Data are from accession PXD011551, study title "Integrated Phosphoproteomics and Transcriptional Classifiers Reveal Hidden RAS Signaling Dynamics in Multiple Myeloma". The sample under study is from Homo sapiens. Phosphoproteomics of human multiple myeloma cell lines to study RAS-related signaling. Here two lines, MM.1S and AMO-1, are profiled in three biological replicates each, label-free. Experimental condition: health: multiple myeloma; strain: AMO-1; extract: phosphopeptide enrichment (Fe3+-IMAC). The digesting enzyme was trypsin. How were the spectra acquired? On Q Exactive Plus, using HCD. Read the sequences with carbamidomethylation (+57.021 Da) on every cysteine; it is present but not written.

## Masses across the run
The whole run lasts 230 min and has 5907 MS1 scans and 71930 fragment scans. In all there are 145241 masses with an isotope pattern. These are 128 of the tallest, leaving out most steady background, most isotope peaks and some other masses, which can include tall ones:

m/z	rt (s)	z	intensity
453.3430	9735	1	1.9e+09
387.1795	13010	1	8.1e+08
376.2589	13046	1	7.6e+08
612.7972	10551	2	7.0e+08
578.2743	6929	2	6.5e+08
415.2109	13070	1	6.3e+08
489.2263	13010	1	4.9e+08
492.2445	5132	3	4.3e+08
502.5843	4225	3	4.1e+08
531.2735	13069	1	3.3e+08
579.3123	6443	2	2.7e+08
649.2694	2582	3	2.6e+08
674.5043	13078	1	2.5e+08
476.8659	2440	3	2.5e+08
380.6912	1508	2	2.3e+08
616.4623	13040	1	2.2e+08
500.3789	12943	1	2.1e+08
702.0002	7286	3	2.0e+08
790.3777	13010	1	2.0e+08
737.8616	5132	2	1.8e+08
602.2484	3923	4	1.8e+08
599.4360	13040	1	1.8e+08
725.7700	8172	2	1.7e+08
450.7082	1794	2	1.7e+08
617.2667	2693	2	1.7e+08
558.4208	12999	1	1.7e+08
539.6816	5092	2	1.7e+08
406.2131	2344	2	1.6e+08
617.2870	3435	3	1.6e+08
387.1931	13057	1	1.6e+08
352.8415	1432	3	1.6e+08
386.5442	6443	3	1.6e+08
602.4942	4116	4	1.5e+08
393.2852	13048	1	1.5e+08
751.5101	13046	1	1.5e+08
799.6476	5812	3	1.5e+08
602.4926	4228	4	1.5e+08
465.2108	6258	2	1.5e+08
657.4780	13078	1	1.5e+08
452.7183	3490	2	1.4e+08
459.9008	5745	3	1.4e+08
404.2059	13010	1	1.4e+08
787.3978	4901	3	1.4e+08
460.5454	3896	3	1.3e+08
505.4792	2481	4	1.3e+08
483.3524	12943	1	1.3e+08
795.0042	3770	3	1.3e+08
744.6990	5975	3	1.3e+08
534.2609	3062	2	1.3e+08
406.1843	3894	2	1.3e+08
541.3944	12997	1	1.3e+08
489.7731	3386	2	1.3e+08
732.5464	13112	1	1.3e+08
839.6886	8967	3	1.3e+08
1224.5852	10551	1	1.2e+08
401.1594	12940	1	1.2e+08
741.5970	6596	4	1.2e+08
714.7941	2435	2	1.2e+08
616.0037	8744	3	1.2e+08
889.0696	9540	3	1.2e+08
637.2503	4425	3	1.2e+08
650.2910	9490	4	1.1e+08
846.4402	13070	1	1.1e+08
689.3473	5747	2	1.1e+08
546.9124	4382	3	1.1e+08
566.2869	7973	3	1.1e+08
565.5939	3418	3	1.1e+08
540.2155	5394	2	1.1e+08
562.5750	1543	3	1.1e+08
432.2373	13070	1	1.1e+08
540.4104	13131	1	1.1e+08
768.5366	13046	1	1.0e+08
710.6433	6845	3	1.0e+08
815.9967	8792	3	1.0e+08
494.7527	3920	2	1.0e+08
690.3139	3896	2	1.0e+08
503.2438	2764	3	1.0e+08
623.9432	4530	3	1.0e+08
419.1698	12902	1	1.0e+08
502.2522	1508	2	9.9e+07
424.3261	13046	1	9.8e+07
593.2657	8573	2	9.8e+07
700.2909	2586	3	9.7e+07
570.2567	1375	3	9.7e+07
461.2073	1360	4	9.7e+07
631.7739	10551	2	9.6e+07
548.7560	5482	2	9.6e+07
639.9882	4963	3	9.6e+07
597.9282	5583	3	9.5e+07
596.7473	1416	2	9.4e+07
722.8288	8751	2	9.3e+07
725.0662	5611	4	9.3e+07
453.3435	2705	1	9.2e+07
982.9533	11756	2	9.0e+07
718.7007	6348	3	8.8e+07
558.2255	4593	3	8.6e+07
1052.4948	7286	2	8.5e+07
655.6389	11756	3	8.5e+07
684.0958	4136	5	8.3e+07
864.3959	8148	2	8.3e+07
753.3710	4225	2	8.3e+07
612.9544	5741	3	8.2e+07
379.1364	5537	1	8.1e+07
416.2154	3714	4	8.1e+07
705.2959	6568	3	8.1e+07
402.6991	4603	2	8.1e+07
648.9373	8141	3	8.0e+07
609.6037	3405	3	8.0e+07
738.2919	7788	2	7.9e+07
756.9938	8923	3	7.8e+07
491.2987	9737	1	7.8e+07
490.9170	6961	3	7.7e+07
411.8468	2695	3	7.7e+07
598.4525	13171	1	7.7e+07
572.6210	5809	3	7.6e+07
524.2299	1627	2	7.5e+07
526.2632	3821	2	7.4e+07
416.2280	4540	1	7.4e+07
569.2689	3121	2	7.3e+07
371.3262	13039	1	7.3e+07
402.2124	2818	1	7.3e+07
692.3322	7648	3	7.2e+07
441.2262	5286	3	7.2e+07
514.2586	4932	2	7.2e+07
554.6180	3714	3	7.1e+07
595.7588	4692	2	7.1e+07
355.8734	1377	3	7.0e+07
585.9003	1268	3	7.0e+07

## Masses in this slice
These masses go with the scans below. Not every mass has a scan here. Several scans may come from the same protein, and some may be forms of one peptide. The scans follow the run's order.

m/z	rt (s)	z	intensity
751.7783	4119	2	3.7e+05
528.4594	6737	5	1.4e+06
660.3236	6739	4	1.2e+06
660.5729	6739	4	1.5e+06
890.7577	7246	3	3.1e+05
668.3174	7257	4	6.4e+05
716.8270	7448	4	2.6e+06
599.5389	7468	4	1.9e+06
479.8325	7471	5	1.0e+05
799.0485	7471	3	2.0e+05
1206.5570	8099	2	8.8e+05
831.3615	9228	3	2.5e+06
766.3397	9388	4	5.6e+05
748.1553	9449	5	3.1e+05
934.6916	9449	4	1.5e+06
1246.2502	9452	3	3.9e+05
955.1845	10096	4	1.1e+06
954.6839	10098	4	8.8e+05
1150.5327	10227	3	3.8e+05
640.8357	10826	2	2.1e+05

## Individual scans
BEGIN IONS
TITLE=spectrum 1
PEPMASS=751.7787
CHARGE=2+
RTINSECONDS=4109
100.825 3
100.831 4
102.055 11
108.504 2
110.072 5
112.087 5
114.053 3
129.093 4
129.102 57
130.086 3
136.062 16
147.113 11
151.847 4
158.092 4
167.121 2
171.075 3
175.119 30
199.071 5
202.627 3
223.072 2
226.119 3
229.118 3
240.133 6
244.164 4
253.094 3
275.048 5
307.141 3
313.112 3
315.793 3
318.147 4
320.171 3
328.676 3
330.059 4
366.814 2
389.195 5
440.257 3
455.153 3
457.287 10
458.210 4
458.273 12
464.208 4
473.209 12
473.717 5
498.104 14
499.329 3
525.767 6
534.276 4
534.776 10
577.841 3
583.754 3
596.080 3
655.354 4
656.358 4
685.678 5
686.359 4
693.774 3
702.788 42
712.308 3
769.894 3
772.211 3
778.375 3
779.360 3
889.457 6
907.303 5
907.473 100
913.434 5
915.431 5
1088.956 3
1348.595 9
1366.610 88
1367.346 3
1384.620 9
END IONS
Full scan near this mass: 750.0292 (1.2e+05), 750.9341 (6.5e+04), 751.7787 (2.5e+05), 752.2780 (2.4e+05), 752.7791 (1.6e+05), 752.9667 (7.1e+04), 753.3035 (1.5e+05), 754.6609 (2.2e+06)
Peak annotations: no ion series assigned
Ranked matches: no confident match

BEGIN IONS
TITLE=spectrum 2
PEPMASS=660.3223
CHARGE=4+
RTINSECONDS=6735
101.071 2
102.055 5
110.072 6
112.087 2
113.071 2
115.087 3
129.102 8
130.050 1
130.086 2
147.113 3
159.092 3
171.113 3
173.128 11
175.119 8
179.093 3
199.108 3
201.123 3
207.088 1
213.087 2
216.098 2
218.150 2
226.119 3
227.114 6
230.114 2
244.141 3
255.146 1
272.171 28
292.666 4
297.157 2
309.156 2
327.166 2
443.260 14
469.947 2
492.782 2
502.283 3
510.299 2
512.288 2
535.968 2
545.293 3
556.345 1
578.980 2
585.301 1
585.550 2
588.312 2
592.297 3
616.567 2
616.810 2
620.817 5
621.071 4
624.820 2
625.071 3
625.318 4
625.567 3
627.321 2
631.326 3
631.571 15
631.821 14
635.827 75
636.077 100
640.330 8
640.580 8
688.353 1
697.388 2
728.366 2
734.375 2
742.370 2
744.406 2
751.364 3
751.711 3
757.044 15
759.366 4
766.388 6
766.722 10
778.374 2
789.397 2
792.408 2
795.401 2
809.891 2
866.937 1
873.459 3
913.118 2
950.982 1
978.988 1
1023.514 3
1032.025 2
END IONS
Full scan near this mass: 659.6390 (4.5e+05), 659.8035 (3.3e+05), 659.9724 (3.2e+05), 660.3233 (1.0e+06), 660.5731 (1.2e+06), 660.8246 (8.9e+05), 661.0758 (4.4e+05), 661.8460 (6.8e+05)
Peak annotations: 102.055: imm. E | 110.072: imm. H | 112.087: imm. R-NH3 | 159.092: imm. W | 175.119: y1 | 226.119: internal GPA | 227.114: b2-NH3 | 244.141: b2 | 255.146: y2-NH3 | 272.171: y2 | 292.666: b5++ | 502.283: b14+++ | 512.288: b10++ | 545.293: b15+++ | 588.312: b16+++ | 592.297: y6-H3PO4 | 635.827: p-H3PO4++++ | 636.077: p-H3PO4++++ isotope | 688.353: b19+++ | 744.406: b14-NH3++ | 759.366: y13-H3PO4++ | 778.374: y7-H3PO4 | 792.408: b8-NH3 | 809.891: y14-H3PO4++ | 978.988: y18-H3PO4++ | 1023.514: b19-NH3++ | 1032.025: b19++
Ranked matches: {"SRPSRGPALTPIRDEEWGGHS[Phospho]PR": "99%"}

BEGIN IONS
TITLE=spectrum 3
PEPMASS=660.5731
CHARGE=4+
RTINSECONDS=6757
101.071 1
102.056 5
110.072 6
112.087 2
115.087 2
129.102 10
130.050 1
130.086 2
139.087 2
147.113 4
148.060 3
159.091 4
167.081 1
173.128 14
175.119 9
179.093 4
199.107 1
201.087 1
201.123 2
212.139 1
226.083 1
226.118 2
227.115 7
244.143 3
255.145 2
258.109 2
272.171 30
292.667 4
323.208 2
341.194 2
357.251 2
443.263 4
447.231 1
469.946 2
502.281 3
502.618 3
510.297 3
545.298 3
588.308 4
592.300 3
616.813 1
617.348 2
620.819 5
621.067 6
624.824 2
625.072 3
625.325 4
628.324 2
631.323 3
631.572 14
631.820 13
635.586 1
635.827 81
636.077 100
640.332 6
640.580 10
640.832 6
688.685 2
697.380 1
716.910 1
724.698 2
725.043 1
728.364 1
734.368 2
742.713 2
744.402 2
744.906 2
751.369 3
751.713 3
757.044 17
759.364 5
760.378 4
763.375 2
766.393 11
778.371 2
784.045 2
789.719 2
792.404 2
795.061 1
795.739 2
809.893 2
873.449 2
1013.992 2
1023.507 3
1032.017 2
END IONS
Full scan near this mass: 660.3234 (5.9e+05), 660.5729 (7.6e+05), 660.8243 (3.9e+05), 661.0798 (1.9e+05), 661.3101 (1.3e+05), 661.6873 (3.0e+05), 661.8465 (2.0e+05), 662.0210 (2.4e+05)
Peak annotations: 102.056: imm. E | 110.072: imm. H | 112.087: imm. R-NH3 | 159.091: imm. W | 175.119: y1 | 226.118: internal GPA | 227.115: b2-NH3 | 244.143: b2 | 255.145: y2-NH3 | 272.171: y2 | 292.667: b5++ | 341.194: b3 | 502.281: b14+++ | 502.618: b14+++ isotope | 545.298: b15+++ | 588.308: b16+++ | 592.300: y6-H3PO4 | 617.348: b12++ | 635.827: p-H3PO4++++ | 636.077: p-H3PO4++++ isotope | 744.402: b14-NH3++ | 744.906: b14-NH3++ isotope | 759.364: y13-H3PO4++ | 778.371: y7-H3PO4 | 792.404: b8-NH3 | 809.893: y14-H3PO4++ | 873.449: b16-NH3++ | 1023.507: b19-NH3++ | 1032.017: b19++
Ranked matches: {"SRPSRGPALTPIRDEEWGGHS[Phospho]PR as its M+1 isotope": "99%"}

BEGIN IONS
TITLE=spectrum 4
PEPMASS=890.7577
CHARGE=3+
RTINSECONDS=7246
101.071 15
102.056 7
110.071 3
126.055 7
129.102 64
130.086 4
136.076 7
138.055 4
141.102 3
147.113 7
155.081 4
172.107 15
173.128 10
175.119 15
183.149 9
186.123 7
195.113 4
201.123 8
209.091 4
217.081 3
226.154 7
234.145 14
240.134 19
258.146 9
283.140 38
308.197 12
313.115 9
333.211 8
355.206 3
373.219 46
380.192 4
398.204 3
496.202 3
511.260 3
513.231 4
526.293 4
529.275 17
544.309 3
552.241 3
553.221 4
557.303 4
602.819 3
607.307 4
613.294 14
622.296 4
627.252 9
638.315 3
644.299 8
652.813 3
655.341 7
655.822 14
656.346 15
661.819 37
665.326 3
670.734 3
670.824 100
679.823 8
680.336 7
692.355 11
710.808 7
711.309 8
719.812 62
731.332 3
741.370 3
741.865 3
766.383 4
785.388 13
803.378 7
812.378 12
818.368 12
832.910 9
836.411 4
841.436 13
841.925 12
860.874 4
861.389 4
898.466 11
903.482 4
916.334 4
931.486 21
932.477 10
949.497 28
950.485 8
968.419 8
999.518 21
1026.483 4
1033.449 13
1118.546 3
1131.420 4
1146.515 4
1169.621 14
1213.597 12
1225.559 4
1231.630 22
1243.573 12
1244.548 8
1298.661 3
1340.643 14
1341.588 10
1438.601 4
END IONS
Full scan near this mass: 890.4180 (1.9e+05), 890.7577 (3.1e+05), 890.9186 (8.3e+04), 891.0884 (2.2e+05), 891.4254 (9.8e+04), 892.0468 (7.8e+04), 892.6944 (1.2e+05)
Peak annotations: 101.071: imm. Q | 102.056: a1 | 136.076: imm. Y | 155.081: internal PG | 173.128: internal LS-CO | 175.119: y1 | 186.123: internal GK | 195.113: internal PP | 201.123: internal LS | 240.134: b2-H2O | 258.146: b2 | 283.140: internal PGQ | 308.197: internal PPL | 355.206: y3-H2O | 373.219: y3 | 380.192: internal PGQP | 398.204: b4-H2O | 526.293: b5-H2O | 529.275: y5-H3PO4 | 544.309: b5 | 607.307: b11-H2O++ | 622.296: y12-H3PO4++ | 627.252: y5 | 644.299: y6-H3PO4 | 655.341: b6-H2O | 656.346: b6-H2O isotope | 670.824: y13-H3PO4++ | 710.808: y13-H2O++ | 711.309: y13-NH3++ | 719.812: y13++ | 731.332: y7-H3PO4 | 818.368: y8-H3PO4 | 836.411: b7 | 860.874: y16++ | 916.334: y8 | 931.486: b8-H2O | 932.477: b8-NH3 | 949.497: b8 | 1033.449: y10-H3PO4 | 1131.420: y10 | 1213.597: b11-H2O | 1231.630: b11 | 1243.573: y12-H3PO4 | 1340.643: y13-H3PO4 | 1341.588: y12 | 1438.601: y13
Ranked matches: {"EKTGKEYIPGQPPLSQSSDSS[Phospho]PTR as its M+1 isotope": "90%", "EKTGKEYIPGQPPLSQSSDS[Phospho]SPTR as its M+1 isotope": "10%"}
The fragments leave the site open.

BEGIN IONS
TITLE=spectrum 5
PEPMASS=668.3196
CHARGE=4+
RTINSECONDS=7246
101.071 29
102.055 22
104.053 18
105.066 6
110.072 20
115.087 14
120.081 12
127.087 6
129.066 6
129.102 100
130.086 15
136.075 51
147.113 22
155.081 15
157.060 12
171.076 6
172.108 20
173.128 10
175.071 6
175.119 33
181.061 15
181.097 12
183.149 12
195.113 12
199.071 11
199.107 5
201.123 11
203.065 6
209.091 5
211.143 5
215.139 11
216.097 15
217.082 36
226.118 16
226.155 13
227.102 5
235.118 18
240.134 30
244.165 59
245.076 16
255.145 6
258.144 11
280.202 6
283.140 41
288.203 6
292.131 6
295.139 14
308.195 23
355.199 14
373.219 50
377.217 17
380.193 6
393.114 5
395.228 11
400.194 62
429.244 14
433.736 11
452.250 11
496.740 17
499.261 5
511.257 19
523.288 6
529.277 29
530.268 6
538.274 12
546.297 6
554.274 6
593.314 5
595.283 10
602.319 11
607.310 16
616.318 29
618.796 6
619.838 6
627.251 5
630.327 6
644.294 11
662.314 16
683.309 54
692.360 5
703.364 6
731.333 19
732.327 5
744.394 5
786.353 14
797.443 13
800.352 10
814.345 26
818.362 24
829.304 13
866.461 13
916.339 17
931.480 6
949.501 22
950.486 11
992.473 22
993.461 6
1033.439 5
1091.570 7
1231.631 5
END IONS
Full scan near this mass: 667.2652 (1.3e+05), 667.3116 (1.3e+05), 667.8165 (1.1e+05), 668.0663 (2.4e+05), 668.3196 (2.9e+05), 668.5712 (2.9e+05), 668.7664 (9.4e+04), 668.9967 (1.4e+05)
Peak annotations: 101.071: imm. Q | 102.055: a1 | 136.075: imm. Y | 175.119: y1 | 240.134: b2-H2O | 258.144: b2 | 283.140: internal PGQ | 308.195: internal PPL | 373.219: y3 | 380.193: internal PGQP | 395.228: internal PPLS | 523.288: internal PPLSQ | 529.277: y5-H3PO4 | 607.310: b11-H2O++ | 616.318: b11++ | 627.251: y5 | 644.294: y6-H3PO4 | 731.333: y7-H3PO4 | 818.362: y8-H3PO4 | 829.304: y7 | 916.339: y8 | 931.480: b8-H2O | 949.501: b8 | 1033.439: y10-H3PO4 | 1231.631: b11
Ranked matches: {"EKTGKEYIPGQPPLSQSSDSS[Phospho]PTR as its M+1 isotope": "60%", "EKTGKEYIPGQPPLSQSSDS[Phospho]SPTR as its M+1 isotope": "30%"}
The fragments leave the site open.

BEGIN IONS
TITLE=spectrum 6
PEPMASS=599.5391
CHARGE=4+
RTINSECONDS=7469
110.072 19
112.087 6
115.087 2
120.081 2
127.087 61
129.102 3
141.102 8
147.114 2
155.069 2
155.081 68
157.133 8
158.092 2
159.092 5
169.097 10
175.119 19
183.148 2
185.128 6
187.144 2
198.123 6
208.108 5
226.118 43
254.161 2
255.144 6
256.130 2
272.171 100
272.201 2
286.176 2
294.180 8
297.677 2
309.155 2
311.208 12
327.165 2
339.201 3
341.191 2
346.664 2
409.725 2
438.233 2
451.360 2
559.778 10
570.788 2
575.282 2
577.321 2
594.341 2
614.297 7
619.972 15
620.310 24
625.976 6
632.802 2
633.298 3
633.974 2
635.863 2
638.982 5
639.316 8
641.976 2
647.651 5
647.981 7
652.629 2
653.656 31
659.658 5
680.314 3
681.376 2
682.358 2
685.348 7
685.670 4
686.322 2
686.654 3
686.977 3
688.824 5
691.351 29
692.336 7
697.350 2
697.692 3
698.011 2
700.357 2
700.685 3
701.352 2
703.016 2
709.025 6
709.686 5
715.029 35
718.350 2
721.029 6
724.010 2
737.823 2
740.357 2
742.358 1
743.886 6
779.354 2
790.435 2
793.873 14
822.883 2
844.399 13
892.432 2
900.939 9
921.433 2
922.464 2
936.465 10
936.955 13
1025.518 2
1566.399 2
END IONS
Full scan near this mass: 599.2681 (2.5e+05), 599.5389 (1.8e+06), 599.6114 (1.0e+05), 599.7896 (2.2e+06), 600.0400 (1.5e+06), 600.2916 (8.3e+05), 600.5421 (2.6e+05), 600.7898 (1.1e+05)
Peak annotations: 110.072: imm. H | 112.087: imm. R-NH3 | 127.087: a2 | 141.102: internal PA-CO | 155.081: b2 | 157.133: internal AL-CO | 158.092: y1-NH3 | 159.092: imm. W | 169.097: internal PA | 175.119: y1 | 185.128: internal AL | 198.123: a3 | 208.108: b3-H2O | 226.118: b3 | 254.161: y2-H2O | 255.144: y2-NH3 | 272.171: y2 | 286.176: internal ALT | 297.677: y5-H3PO4++ | 311.208: a4 | 339.201: b4 | 341.191: y3-H3PO4 | 346.664: y5++ | 409.725: y7-H3PO4++ | 438.233: y8-H3PO4++ | 559.778: y10-H3PO4++ | 594.341: y5-H3PO4 | 652.629: y16+++ | 681.376: y6-H3PO4 | 686.322: y17+++ | 686.654: y17+++ isotope | 688.824: y12-H3PO4++ | 692.336: y5 | 724.010: y18+++ | 737.823: y12++ | 740.357: b14++ | 779.354: y6 | 892.432: b17-NH3++ | 900.939: b17++
Ranked matches: {"GPALTPIRDEEWGGHSPRS[Phospho]PR": "98%"}

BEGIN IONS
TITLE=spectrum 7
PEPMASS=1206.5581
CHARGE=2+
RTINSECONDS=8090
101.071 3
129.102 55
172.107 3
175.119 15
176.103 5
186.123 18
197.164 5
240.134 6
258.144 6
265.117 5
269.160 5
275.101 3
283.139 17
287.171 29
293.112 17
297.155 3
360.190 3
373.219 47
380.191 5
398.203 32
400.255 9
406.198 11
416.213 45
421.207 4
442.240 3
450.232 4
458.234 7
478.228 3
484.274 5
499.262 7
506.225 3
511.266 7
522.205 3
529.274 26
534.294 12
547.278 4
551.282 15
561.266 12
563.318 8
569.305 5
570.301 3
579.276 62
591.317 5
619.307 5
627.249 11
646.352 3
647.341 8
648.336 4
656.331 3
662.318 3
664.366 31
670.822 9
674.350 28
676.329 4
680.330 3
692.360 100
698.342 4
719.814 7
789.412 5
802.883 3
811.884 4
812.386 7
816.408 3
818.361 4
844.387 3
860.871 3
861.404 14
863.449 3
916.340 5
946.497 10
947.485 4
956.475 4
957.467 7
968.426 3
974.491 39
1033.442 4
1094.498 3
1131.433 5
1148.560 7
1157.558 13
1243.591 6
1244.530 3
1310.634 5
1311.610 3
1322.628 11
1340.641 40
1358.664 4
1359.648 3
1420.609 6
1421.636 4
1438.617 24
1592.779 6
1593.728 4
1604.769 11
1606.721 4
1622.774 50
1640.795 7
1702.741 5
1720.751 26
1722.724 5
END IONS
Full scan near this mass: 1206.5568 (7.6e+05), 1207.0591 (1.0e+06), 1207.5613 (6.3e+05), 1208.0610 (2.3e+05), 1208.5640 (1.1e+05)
Peak annotations: 101.071: imm. Q | 175.119: y1 | 186.123: internal GK | 240.134: internal KE-H2O | 258.144: internal KE | 265.117: internal EY-CO | 269.160: b3-H2O | 275.101: internal EY-H2O | 283.139: internal PGQ | 287.171: b3 | 293.112: internal EY | 373.219: y3 | 380.191: internal PGQP | 398.203: b4-H2O | 406.198: internal EYI | 416.213: b4 | 421.207: internal KEY | 442.240: y4-H3PO4 | 478.228: internal GKEY | 522.205: y4-H2O | 529.274: y5-H3PO4 | 534.294: internal KEYI | 551.282: a5 | 561.266: b5-H2O | 579.276: b5 | 627.249: y5 | 664.366: a6 | 670.822: y13-H3PO4++ | 674.350: b6-H2O | 692.360: b6 | 719.814: y13++ | 789.412: b7 | 811.884: y16-H3PO4++ | 812.386: y16-H3PO4++ isotope | 818.361: y8-H3PO4 | 860.871: y16++ | 916.340: y8 | 946.497: a9 | 956.475: b9-H2O | 957.467: b9-NH3 | 974.491: b9 | 1131.433: y10 | 1157.558: p-H3PO4++ | 1243.591: y12-H3PO4 | 1340.641: y13-H3PO4 | 1420.609: y13-H2O | 1438.617: y13 | 1622.774: y16-H3PO4 | 1702.741: y16-H2O | 1720.751: y16
Ranked matches: {"TGKEYIPGQPPLSQSSDSS[Phospho]PTR": "95%"}

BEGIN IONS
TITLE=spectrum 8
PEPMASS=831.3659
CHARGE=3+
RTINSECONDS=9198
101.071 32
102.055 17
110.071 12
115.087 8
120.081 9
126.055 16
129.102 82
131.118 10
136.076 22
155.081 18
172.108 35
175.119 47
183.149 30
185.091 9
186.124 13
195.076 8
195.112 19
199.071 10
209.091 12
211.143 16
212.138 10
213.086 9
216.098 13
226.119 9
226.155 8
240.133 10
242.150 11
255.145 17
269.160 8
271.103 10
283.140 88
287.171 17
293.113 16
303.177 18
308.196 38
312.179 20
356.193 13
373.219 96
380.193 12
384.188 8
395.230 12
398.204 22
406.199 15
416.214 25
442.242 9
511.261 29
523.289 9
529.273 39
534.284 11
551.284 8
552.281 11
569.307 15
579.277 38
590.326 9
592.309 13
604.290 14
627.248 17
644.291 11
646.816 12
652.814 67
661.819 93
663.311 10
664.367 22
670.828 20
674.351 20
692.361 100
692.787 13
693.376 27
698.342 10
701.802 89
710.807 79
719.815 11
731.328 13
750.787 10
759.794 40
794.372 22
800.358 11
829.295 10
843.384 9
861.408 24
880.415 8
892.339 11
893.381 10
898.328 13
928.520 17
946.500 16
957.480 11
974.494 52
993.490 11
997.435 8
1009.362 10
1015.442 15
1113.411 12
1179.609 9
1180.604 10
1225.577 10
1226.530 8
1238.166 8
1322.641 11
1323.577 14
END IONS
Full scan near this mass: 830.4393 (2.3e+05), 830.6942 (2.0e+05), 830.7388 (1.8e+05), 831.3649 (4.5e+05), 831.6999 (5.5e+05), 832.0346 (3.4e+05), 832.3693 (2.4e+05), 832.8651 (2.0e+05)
Against scan 7, this peptide measures about 79.97 Da heavier. The peaks in common include that scan's b3, b4, b5, b6, b9, y1, y3 and y5. Moved by the same mass, divided by the ion's charge: that scan's y13++ to 759.794.
Peak annotations: 101.071: imm. Q | 102.055: imm. E | 136.076: imm. Y | 175.119: y1 | 269.160: b3-H2O | 283.140: internal PGQ | 287.171: b3 | 308.196: internal PPL | 356.193: y3-NH3 | 373.219: y3 | 380.193: internal PGQP | 395.230: internal PPLS | 398.204: b4-H2O | 406.199: internal EYI | 416.214: b4 | 442.242: y4-H3PO4 | 523.289: internal PPLSQ | 529.273: y5-H3PO4 | 551.284: a5 | 579.277: b5 | 590.326: internal PGQPPL | 627.248: y5 | 664.367: a6 | 674.351: b6-H2O | 692.361: b6 | 710.807: y13-H3PO4++ | 731.328: y7-H3PO4 | 750.787: y13-H2O++ | 759.794: y13++ | 898.328: y8-H3PO4 | 946.500: a9 | 974.494: b9 | 1113.411: y10-H3PO4
Ranked matches: {"TGKEYIPGQPPLSQS[Phospho]SDSS[Phospho]PTR": "80%", "TGKEYIPGQPPLS[Phospho]QSSDSS[Phospho]PTR": "10%", "TGKEYIPGQPPLSQS[Phospho]SDS[Phospho]SPTR": "5%"}
The fragments leave the site open.

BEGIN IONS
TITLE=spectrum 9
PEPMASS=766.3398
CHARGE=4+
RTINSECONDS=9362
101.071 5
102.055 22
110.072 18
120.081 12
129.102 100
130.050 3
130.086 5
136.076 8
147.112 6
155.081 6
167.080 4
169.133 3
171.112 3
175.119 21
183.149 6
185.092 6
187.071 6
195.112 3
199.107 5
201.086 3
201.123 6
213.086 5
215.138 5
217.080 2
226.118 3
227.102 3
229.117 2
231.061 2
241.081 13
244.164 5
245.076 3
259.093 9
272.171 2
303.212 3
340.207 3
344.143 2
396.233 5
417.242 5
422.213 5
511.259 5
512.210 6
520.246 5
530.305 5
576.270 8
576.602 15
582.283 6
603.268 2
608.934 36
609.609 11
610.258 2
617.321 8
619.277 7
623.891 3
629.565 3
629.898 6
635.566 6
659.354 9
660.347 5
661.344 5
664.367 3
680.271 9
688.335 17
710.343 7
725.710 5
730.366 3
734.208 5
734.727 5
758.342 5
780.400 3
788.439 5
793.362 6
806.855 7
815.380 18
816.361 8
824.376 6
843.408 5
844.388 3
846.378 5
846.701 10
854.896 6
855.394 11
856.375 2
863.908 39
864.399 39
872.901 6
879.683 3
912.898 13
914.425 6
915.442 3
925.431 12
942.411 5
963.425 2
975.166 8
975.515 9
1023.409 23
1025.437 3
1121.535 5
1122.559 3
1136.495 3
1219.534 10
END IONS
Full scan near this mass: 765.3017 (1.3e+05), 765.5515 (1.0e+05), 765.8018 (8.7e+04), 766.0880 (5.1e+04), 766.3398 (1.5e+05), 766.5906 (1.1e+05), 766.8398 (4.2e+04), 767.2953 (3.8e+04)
Peak annotations: 102.055: imm. E | 175.119: y1 | 344.143: internal LDD | 396.233: b4-H3PO4 | 511.259: b5-H3PO4 | 512.210: b9++ | 608.934: y18+++ | 619.277: b11++ | 680.271: b6 | 688.335: y7 | 793.362: b7 | 815.380: y17-H3PO4++ | 863.908: y18-H3PO4++ | 912.898: y18++ | 914.425: y19-H3PO4++ | 925.431: b9-H3PO4 | 963.425: y19++ | 1023.409: b9 | 1136.495: b10 | 1219.534: b11-H2O
Ranked matches: {"ARS[Phospho]VDALDDLTPPSTAESGSRS[Phospho]PTSNGGR as its M+1 isotope": "30%", "ARS[Phospho]VDALDDLTPPSTAES[Phospho]GSRSPTSNGGR as its M+1 isotope": "25%", "ARS[Phospho]VDALDDLTPPS[Phospho]TAESGSRSPTSNGGR as its M+1 isotope": "15%", "ARS[Phospho]VDALDDLTPPSTAESGS[Phospho]RSPTSNGGR as its M+1 isotope": "10%", "something unlisted": "20%"}
The fragments leave the site open.

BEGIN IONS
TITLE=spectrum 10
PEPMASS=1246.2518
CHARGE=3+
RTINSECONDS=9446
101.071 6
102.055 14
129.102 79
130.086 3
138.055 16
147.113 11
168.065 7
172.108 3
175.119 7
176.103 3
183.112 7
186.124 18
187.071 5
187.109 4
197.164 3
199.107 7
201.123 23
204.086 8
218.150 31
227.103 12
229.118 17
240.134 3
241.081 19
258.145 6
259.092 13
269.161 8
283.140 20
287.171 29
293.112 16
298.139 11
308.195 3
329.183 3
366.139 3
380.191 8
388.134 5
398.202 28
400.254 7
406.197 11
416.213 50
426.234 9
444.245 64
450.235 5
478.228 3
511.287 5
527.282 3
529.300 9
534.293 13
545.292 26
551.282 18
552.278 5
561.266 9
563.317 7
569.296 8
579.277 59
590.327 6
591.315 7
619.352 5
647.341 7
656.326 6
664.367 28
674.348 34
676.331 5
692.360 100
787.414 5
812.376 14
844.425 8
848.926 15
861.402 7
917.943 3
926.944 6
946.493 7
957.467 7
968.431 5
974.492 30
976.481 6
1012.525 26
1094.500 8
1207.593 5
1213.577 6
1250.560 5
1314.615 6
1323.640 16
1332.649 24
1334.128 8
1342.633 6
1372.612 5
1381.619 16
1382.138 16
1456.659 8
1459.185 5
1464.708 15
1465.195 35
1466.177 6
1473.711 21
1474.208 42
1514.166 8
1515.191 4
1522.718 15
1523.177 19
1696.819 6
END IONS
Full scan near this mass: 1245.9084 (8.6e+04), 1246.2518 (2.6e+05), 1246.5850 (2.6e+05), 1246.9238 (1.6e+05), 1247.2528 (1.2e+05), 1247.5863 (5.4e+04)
Peak annotations: 101.071: imm. Q | 102.055: imm. E | 129.102: y1-H2O | 130.086: y1-NH3 | 147.113: y1 | 186.124: internal GK | 199.107: internal PT | 201.123: y2-NH3 | 218.150: y2 | 227.103: internal EP | 240.134: internal KE-H2O | 258.145: internal KE | 269.161: b3-H2O | 283.140: internal PGQ | 287.171: b3 | 293.112: internal EY | 298.139: internal EPA | 308.195: internal PPL | 329.183: y3-H2O | 380.191: internal PGQP | 398.202: b4-H2O | 406.197: internal EYI | 416.213: b4 | 426.234: y4-H2O | 444.245: y4 | 478.228: internal GKEY | 527.282: y5-H2O | 534.293: internal KEYI | 545.292: y5 | 551.282: a5 | 561.266: b5-H2O | 569.296: internal PAGLET | 579.277: b5 | 590.327: internal PGQPPL | 656.326: y6-H2O | 664.367: a6 | 692.360: b6 | 787.414: y7 | 848.926: y16++ | 946.493: a9 | 957.467: b9-NH3 | 974.492: b9 | 1012.525: y10 | 1332.649: y26-H3PO4++ | 1372.612: y26-H2O++ | 1381.619: y26++ | 1473.711: y29-H3PO4++ | 1474.208: y29-H3PO4++ isotope | 1514.166: y29-NH3++
Ranked matches: {"TGKEYIPGQPPLSQSSDSS[Phospho]PTRNSEPAGLETPEAK as its M+1 isotope": "50%", "TGKEYIPGQPPLSQSSDS[Phospho]SPTRNSEPAGLETPEAK as its M+1 isotope": "15%", "TGKEYIPGQPPLS[Phospho]QSSDSSPTRNSEPAGLETPEAK as its M+1 isotope": "10%", "TGKEYIPGQPPLSQSS[Phospho]DSSPTRNSEPAGLETPEAK as its M+1 isotope": "5%", "something unlisted": "20%"}
The fragments leave the site open.

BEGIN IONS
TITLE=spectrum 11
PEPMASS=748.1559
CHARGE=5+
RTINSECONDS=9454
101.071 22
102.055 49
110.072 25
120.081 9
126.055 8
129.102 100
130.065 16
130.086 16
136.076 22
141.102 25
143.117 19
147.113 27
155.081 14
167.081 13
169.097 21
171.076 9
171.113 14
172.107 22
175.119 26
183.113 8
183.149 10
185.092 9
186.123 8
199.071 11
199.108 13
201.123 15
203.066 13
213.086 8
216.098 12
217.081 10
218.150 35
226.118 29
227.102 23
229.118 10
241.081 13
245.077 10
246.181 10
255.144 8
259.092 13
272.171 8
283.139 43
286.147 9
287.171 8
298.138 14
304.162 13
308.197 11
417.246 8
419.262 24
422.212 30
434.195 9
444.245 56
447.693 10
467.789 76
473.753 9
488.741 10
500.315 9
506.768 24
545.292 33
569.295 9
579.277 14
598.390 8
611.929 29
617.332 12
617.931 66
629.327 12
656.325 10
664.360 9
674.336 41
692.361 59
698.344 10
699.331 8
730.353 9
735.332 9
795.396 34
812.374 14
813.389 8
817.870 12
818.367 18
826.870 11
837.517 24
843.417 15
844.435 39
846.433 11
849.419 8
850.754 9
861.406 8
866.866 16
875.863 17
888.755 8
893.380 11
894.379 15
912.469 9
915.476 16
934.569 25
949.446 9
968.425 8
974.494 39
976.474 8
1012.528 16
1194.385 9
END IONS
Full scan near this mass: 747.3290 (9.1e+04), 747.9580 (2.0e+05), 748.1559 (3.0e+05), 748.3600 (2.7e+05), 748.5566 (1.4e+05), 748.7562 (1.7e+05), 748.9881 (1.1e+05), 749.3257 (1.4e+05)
Peak annotations: 101.071: imm. Q | 102.055: imm. E | 129.102: y1-H2O | 130.086: y1-NH3 | 136.076: imm. Y | 147.113: y1 | 201.123: y2-NH3 | 218.150: y2 | 226.118: internal PAG | 283.139: internal PGQ | 287.171: b3 | 298.138: internal EPA | 308.197: internal PPL | 444.245: y4 | 506.768: y10++ | 545.292: y5 | 569.295: internal PAGLET | 579.277: b5 | 656.325: y6-H2O | 674.336: y6 | 692.361: b6 | 844.435: y8 | 846.433: b8 | 915.476: y9 | 974.494: b9 | 1012.528: y10
Ranked matches: {"TGKEYIPGQPPLSQSSDSS[Phospho]PTRNSEPAGLETPEAK as its M+1 isotope": "25%", "TGKEYIPGQPPLS[Phospho]QSSDSSPTRNSEPAGLETPEAK as its M+1 isotope": "15%", "TGKEYIPGQPPLSQS[Phospho]SDSSPTRNSEPAGLETPEAK as its M+1 isotope": "10%", "TGKEYIPGQPPLSQSS[Phospho]DSSPTRNSEPAGLETPEAK as its M+1 isotope": "10%", "something unlisted": "40%"}
The fragments leave the site open.

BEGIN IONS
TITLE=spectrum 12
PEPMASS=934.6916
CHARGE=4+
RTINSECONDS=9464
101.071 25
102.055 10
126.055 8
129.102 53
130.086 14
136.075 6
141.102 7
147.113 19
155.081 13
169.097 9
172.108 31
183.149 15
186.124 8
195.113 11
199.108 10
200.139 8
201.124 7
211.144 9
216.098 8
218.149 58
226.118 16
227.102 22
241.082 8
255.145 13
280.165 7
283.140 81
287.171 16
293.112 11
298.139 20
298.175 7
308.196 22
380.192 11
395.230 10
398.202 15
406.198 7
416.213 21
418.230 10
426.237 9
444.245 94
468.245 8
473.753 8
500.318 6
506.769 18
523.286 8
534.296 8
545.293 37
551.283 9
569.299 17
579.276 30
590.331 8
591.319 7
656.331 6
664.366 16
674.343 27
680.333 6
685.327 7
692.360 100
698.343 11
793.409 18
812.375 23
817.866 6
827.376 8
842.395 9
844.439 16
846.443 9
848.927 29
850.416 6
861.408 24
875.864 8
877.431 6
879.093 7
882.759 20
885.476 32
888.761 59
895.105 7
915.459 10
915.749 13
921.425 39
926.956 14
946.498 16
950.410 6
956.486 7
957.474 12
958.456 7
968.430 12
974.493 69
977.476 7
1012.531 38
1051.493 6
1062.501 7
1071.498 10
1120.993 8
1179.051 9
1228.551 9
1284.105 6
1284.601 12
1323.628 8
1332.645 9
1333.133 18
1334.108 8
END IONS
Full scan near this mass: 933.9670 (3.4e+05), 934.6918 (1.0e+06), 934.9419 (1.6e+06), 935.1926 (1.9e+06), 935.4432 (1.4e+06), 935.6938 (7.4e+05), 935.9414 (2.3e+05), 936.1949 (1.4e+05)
Against scan 7, the neutral mass is about 1323.64 Da heavier. Shared peaks include that scan's b3, b4, b5, b6 and b9.
Peak annotations: 101.071: imm. Q | 102.055: imm. E | 129.102: y1-H2O | 130.086: y1-NH3 | 136.075: imm. Y | 141.102: internal PA-CO | 147.113: y1 | 155.081: internal PG | 169.097: internal PA | 183.149: internal IP-CO | 186.124: internal GK | 195.113: internal PP | 199.108: internal PT | 200.139: y2-H2O | 201.124: y2-NH3 | 211.144: internal IP | 216.098: internal SQ | 218.149: y2 | 226.118: internal QP | 227.102: internal EP | 280.165: internal PLS-H2O | 283.140: internal PGQ | 287.171: b3 | 293.112: internal EY | 298.139: internal EPA | 298.175: internal PLS | 308.196: internal PPL | 380.192: internal PGQP | 395.230: internal PPLS | 398.202: b4-H2O | 406.198: internal EYI | 416.213: b4 | 426.237: y4-H2O | 444.245: y4 | 468.245: internal PAGLE | 506.769: y10++ | 523.286: internal PPLSQ | 545.293: y5 | 551.283: a5 | 579.276: b5 | 590.331: internal PGQPPL | 664.366: a6 | 685.327: internal PTRNSE | 692.360: b6 | 844.439: y8 | 848.927: y16++ | 921.425: y26+++ | 926.956: y18-H3PO4++ | 946.498: a9 | 956.486: b9-H2O | 957.474: b9-NH3 | 974.493: b9 | 1012.531: y10 | 1071.498: y21-H3PO4++ | 1179.051: y23-H3PO4++ | 1284.105: y25-H3PO4++ | 1284.601: y25-H3PO4++ isotope | 1332.645: y26-H3PO4++
Ranked matches: {"TGKEYIPGQPPLSQSSDSS[Phospho]PTRNSEPAGLETPEAK": "75%", "TGKEYIPGQPPLSQSSDS[Phospho]SPTRNSEPAGLETPEAK": "20%"}
The fragments leave the site open.

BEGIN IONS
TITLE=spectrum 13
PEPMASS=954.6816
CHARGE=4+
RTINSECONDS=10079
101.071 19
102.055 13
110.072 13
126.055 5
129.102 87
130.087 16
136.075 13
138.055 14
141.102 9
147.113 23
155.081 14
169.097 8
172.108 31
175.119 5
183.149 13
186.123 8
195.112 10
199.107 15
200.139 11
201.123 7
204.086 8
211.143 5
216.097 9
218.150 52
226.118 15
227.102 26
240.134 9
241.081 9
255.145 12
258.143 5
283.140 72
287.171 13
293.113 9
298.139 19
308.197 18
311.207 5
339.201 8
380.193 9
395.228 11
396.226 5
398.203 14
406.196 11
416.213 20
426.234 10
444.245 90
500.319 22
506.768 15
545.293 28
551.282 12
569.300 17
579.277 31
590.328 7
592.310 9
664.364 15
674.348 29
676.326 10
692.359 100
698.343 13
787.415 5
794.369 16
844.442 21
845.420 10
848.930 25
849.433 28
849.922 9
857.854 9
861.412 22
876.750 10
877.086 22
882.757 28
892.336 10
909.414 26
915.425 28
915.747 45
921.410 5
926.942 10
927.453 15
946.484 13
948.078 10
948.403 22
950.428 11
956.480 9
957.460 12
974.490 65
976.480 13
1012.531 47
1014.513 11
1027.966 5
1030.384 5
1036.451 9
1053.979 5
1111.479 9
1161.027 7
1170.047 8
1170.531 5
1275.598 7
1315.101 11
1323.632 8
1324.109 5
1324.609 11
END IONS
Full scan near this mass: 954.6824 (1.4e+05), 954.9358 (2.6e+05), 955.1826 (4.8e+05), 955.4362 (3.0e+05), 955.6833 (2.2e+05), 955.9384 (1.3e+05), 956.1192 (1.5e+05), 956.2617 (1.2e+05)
Peak annotations: 101.071: imm. Q | 102.055: imm. E | 129.102: y1-H2O | 130.087: y1-NH3 | 136.075: imm. Y | 147.113: y1 | 200.139: y2-H2O | 201.123: y2-NH3 | 218.150: y2 | 226.118: internal PAG | 283.140: internal PGQ | 287.171: b3 | 298.139: internal EPA | 308.197: internal PPL | 339.201: internal PAGL | 380.193: internal PGQP | 395.228: internal PPLS | 396.226: internal IPGQ | 398.203: b4-H2O | 406.196: internal EYI | 416.213: b4 | 426.234: y4-H2O | 444.245: y4 | 506.768: y10++ | 545.293: y5 | 551.282: a5 | 579.277: b5 | 590.328: internal PGQPPL | 664.364: a6 | 692.359: b6 | 787.415: y7 | 844.442: y8 | 848.930: y16++ | 849.433: y16++ isotope | 948.078: y26+++ | 950.428: p-NH3++++ | 956.480: b9-H2O | 957.460: b9-NH3 | 974.490: b9 | 1012.531: y10 | 1111.479: y21-H3PO4++
Ranked matches: {"TGKEYIPGQPPLSQS[Phospho]SDSS[Phospho]PTRNSEPAGLETPEAK": "40%", "TGKEYIPGQPPLSQSS[Phospho]DSS[Phospho]PTRNSEPAGLETPEAK": "15%", "TGKEYIPGQPPLSQS[Phospho]SDS[Phospho]SPTRNSEPAGLETPEAK": "10%", "TGKEYIPGQPPLS[Phospho]QSSDSS[Phospho]PTRNSEPAGLETPEAK": "10%", "something unlisted": "25%"}
The fragments leave the site open.

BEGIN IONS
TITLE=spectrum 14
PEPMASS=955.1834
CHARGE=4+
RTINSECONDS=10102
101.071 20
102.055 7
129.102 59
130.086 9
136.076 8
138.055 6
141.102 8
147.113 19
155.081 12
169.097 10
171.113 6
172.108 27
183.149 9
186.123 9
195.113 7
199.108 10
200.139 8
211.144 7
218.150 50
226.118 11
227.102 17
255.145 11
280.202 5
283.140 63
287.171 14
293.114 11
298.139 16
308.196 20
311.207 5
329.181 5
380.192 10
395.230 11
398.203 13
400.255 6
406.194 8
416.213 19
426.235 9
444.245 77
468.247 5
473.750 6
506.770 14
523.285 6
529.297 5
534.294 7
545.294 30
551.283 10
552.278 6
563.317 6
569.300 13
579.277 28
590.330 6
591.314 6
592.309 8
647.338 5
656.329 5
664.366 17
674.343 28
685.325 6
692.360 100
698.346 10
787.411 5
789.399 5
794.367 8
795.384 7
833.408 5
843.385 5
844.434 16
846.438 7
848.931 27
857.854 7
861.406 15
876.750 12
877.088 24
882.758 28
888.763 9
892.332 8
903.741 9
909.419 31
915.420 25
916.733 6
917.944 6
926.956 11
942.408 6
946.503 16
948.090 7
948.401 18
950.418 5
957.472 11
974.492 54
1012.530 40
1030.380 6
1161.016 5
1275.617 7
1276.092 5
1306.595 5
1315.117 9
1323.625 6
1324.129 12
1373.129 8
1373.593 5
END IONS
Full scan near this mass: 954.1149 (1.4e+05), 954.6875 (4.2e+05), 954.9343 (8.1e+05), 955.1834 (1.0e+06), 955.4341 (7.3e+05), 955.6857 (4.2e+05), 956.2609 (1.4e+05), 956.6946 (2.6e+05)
Peak annotations: 101.071: imm. Q | 102.055: imm. E | 129.102: y1-H2O | 130.086: y1-NH3 | 136.076: imm. Y | 141.102: internal PA-CO | 147.113: y1 | 155.081: internal PG | 169.097: internal PA | 171.113: internal GL | 183.149: internal IP-CO | 186.123: internal GK | 195.113: internal PP | 199.108: internal PT | 200.139: y2-H2O | 211.144: internal IP | 218.150: y2 | 226.118: internal QP | 227.102: internal EP | 283.140: internal PGQ | 287.171: b3 | 293.114: internal EY | 298.139: internal EPA | 308.196: internal PPL | 329.181: y3-H2O | 380.192: internal PGQP | 395.230: internal PPLS | 398.203: b4-H2O | 406.194: internal EYI | 416.213: b4 | 426.235: y4-H2O | 444.245: y4 | 468.247: internal PAGLE | 506.770: y10++ | 523.285: internal PPLSQ | 534.294: internal KEYI | 545.294: y5 | 551.283: a5 | 579.277: b5 | 590.330: internal PGQPPL | 656.329: y6-H2O | 664.366: a6 | 685.325: internal PTRNSE | 692.360: b6 | 787.411: y7 | 844.434: y8 | 846.438: b8 | 848.931: y16++ | 926.956: y18-H3PO4++ | 946.503: a9 | 950.418: p-NH3++++ | 957.472: b9-NH3 | 974.492: b9 | 1012.530: y10
Ranked matches: {"TGKEYIPGQPPLSQS[Phospho]SDSS[Phospho]PTRNSEPAGLETPEAK as its M+2 isotope": "25%", "TGKEYIPGQPPLS[Phospho]QSSDSS[Phospho]PTRNSEPAGLETPEAK as its M+2 isotope": "25%", "TGKEYIPGQPPLSQSS[Phospho]DSS[Phospho]PTRNSEPAGLETPEAK as its M+2 isotope": "20%", "TGKEYIPGQPPLSQS[Phospho]SDS[Phospho]SPTRNSEPAGLETPEAK as its M+2 isotope": "5%", "something unlisted": "25%"}
The fragments leave the site open.

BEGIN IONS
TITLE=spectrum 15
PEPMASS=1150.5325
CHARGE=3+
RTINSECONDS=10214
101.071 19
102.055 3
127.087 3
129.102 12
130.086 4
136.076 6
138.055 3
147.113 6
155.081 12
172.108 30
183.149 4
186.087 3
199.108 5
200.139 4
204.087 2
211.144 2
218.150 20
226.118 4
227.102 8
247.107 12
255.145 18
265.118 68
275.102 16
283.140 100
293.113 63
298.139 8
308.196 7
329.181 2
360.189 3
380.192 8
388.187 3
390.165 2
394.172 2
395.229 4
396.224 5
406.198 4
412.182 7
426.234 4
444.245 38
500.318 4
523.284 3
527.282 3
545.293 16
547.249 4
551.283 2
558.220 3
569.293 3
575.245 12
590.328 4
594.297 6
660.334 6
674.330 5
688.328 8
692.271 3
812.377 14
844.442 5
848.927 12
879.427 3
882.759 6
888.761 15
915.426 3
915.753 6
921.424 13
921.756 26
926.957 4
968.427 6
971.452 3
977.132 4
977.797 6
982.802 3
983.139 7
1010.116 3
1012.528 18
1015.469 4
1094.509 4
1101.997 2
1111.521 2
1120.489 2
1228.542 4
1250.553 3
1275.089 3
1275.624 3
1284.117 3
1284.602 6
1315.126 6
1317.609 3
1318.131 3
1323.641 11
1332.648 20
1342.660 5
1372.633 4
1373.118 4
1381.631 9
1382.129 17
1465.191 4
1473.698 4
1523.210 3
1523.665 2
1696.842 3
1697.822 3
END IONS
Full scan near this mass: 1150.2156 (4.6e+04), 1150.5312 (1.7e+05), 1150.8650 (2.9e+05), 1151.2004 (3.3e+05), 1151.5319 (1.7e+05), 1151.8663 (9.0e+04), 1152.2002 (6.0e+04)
Peak annotations: 101.071: imm. Q | 102.055: a1 | 127.087: internal PG-CO | 129.102: y1-H2O | 130.086: y1-NH3 | 136.076: imm. Y | 147.113: y1 | 155.081: internal PG | 183.149: internal IP-CO | 186.087: internal GQ | 199.108: internal PT | 200.139: y2-H2O | 211.144: internal IP | 218.150: y2 | 226.118: internal QP | 227.102: internal EP | 265.118: a2 | 275.102: b2-H2O | 283.140: internal PGQ | 293.113: b2 | 298.139: internal EPA | 308.196: internal PPL | 329.181: y3-H2O | 380.192: internal PGQP | 388.187: b3-H2O | 390.165: internal SQSS | 395.229: internal PPLS | 396.224: internal IPGQ | 406.198: b3 | 426.234: y4-H2O | 444.245: y4 | 523.284: internal PPLSQ | 527.282: y5-H2O | 545.293: y5 | 569.293: internal PAGLET | 590.328: internal PGQPPL | 660.334: a6 | 674.330: y6 | 688.328: b6 | 844.442: y8 | 848.927: y16++ | 926.957: y18-H3PO4++ | 1012.528: y10 | 1015.469: y29+++ | 1120.489: y21++ | 1284.117: y25-H3PO4++ | 1332.648: y26-H3PO4++ | 1372.633: y26-H2O++ | 1373.118: y26-NH3++ | 1381.631: y26++ | 1382.129: y26++ isotope | 1473.698: y29-H3PO4++ | 1696.842: y16
Ranked matches: {"EYIPGQPPLSQSSDSS[Phospho]PTRNSEPAGLETPEAK": "65%", "EYIPGQPPLSQSSDS[Phospho]SPTRNSEPAGLETPEAK": "20%", "something unlisted": "15%"}
The fragments leave the site open.

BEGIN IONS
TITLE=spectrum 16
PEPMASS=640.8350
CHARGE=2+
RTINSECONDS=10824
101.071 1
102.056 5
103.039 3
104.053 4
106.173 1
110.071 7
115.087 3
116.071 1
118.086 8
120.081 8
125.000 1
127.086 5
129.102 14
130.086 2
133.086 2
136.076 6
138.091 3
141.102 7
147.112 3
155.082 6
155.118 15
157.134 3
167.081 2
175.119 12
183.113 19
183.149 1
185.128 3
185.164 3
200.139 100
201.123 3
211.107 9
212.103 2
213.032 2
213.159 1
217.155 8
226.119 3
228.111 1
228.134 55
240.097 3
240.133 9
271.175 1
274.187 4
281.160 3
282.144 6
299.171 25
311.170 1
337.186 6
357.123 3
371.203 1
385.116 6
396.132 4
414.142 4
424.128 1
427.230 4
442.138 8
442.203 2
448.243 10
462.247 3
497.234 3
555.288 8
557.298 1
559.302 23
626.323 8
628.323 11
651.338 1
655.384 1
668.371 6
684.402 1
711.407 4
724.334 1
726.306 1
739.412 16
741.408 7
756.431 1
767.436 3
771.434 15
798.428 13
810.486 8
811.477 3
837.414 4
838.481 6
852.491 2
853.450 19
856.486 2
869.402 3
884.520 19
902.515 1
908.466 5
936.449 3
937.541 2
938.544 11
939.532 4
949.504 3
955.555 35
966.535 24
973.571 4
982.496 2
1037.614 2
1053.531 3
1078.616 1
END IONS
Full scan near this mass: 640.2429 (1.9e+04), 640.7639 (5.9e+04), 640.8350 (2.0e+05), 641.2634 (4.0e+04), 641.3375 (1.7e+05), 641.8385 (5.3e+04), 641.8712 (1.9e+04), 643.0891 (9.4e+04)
Peak annotations: 102.056: imm. E | 118.086: y1 | 157.134: internal LA-CO | 183.113: internal LS-H2O | 185.128: internal LA | 185.164: internal LV-CO | 200.139: a2 | 201.123: internal LS | 211.107: b2-NH3 | 213.159: internal LV | 217.155: y2 | 228.134: b2 | 271.175: a3 | 281.160: b3-H2O | 282.144: b3-NH3 | 299.171: b3 | 427.230: b8-H3PO4++ | 497.234: y4 | 655.384: b6 | 684.402: y6-H3PO4 | 771.434: y7-H3PO4 | 853.450: b8-H3PO4 | 869.402: y7 | 884.520: y8-H3PO4 | 955.555: y9-H3PO4 | 966.535: b9-H3PO4 | 982.496: y8 | 1053.531: y9
Ranked matches: {"NLALSRES[Phospho]LVV": "99%"}

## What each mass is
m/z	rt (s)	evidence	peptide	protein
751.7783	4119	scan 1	not assigned	-
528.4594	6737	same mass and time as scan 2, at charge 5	SRPSRGPALTPIRDEEWGGHS[Phospho]PR	LSR
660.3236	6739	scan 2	SRPSRGPALTPIRDEEWGGHS[Phospho]PR	LSR
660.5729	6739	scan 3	SRPSRGPALTPIRDEEWGGHS[Phospho]PR as its M+1 isotope	LSR
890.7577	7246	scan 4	EKTGKEYIPGQPPLSQSSDSS[Phospho]PTR as its M+1 isotope (site uncertain)	EPRS1
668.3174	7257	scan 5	EKTGKEYIPGQPPLSQSSDSS[Phospho]PTR as its M+1 isotope (site uncertain)	EPRS1
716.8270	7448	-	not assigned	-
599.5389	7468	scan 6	GPALTPIRDEEWGGHSPRS[Phospho]PR	LSR
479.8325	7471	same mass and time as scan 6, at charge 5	GPALTPIRDEEWGGHSPRS[Phospho]PR	LSR
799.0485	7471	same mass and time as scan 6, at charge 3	GPALTPIRDEEWGGHSPRS[Phospho]PR	LSR
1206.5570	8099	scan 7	TGKEYIPGQPPLSQSSDSS[Phospho]PTR	EPRS1
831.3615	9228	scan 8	TGKEYIPGQPPLSQS[Phospho]SDSS[Phospho]PTR (site uncertain)	EPRS1
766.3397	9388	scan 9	ARS[Phospho]VDALDDLTPPSTAESGSRS[Phospho]PTSNGGR as its M+1 isotope (only a guess)	LSR, if the peptide is right
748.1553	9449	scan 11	TGKEYIPGQPPLSQSSDSS[Phospho]PTRNSEPAGLETPEAK as its M+1 isotope (only a guess)	EPRS1, if the peptide is right
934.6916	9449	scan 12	TGKEYIPGQPPLSQSSDSS[Phospho]PTRNSEPAGLETPEAK (site uncertain)	EPRS1
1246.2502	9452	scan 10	TGKEYIPGQPPLSQSSDSS[Phospho]PTRNSEPAGLETPEAK as its M+1 isotope (site uncertain)	EPRS1
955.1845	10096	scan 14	TGKEYIPGQPPLSQS[Phospho]SDSS[Phospho]PTRNSEPAGLETPEAK as its M+2 isotope (only a guess)	EPRS1, if the peptide is right
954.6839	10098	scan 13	TGKEYIPGQPPLSQS[Phospho]SDSS[Phospho]PTRNSEPAGLETPEAK (only a guess)	EPRS1, if the peptide is right
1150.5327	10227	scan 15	EYIPGQPPLSQSSDSS[Phospho]PTRNSEPAGLETPEAK (site uncertain)	EPRS1
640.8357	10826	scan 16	NLALSRES[Phospho]LVV	LSR

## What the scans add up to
- Scans 2, 3, 6 and 16: 3 peptides of Lipolysis-stimulated lipoprotein receptor (LSR, Q86X29). These scans cover residues 444-469 and 639-649 of its 649 residues. Scan 9 may belong here too.
- Scans 4, 5, 7, 8, 10, 12 and 15: 4 peptides of Bifunctional glutamate/proline--tRNA ligase (EPRS1, P07814). These scans cover residues 866-902 of its 1512 residues. Scans 11, 13 and 14 may belong here too.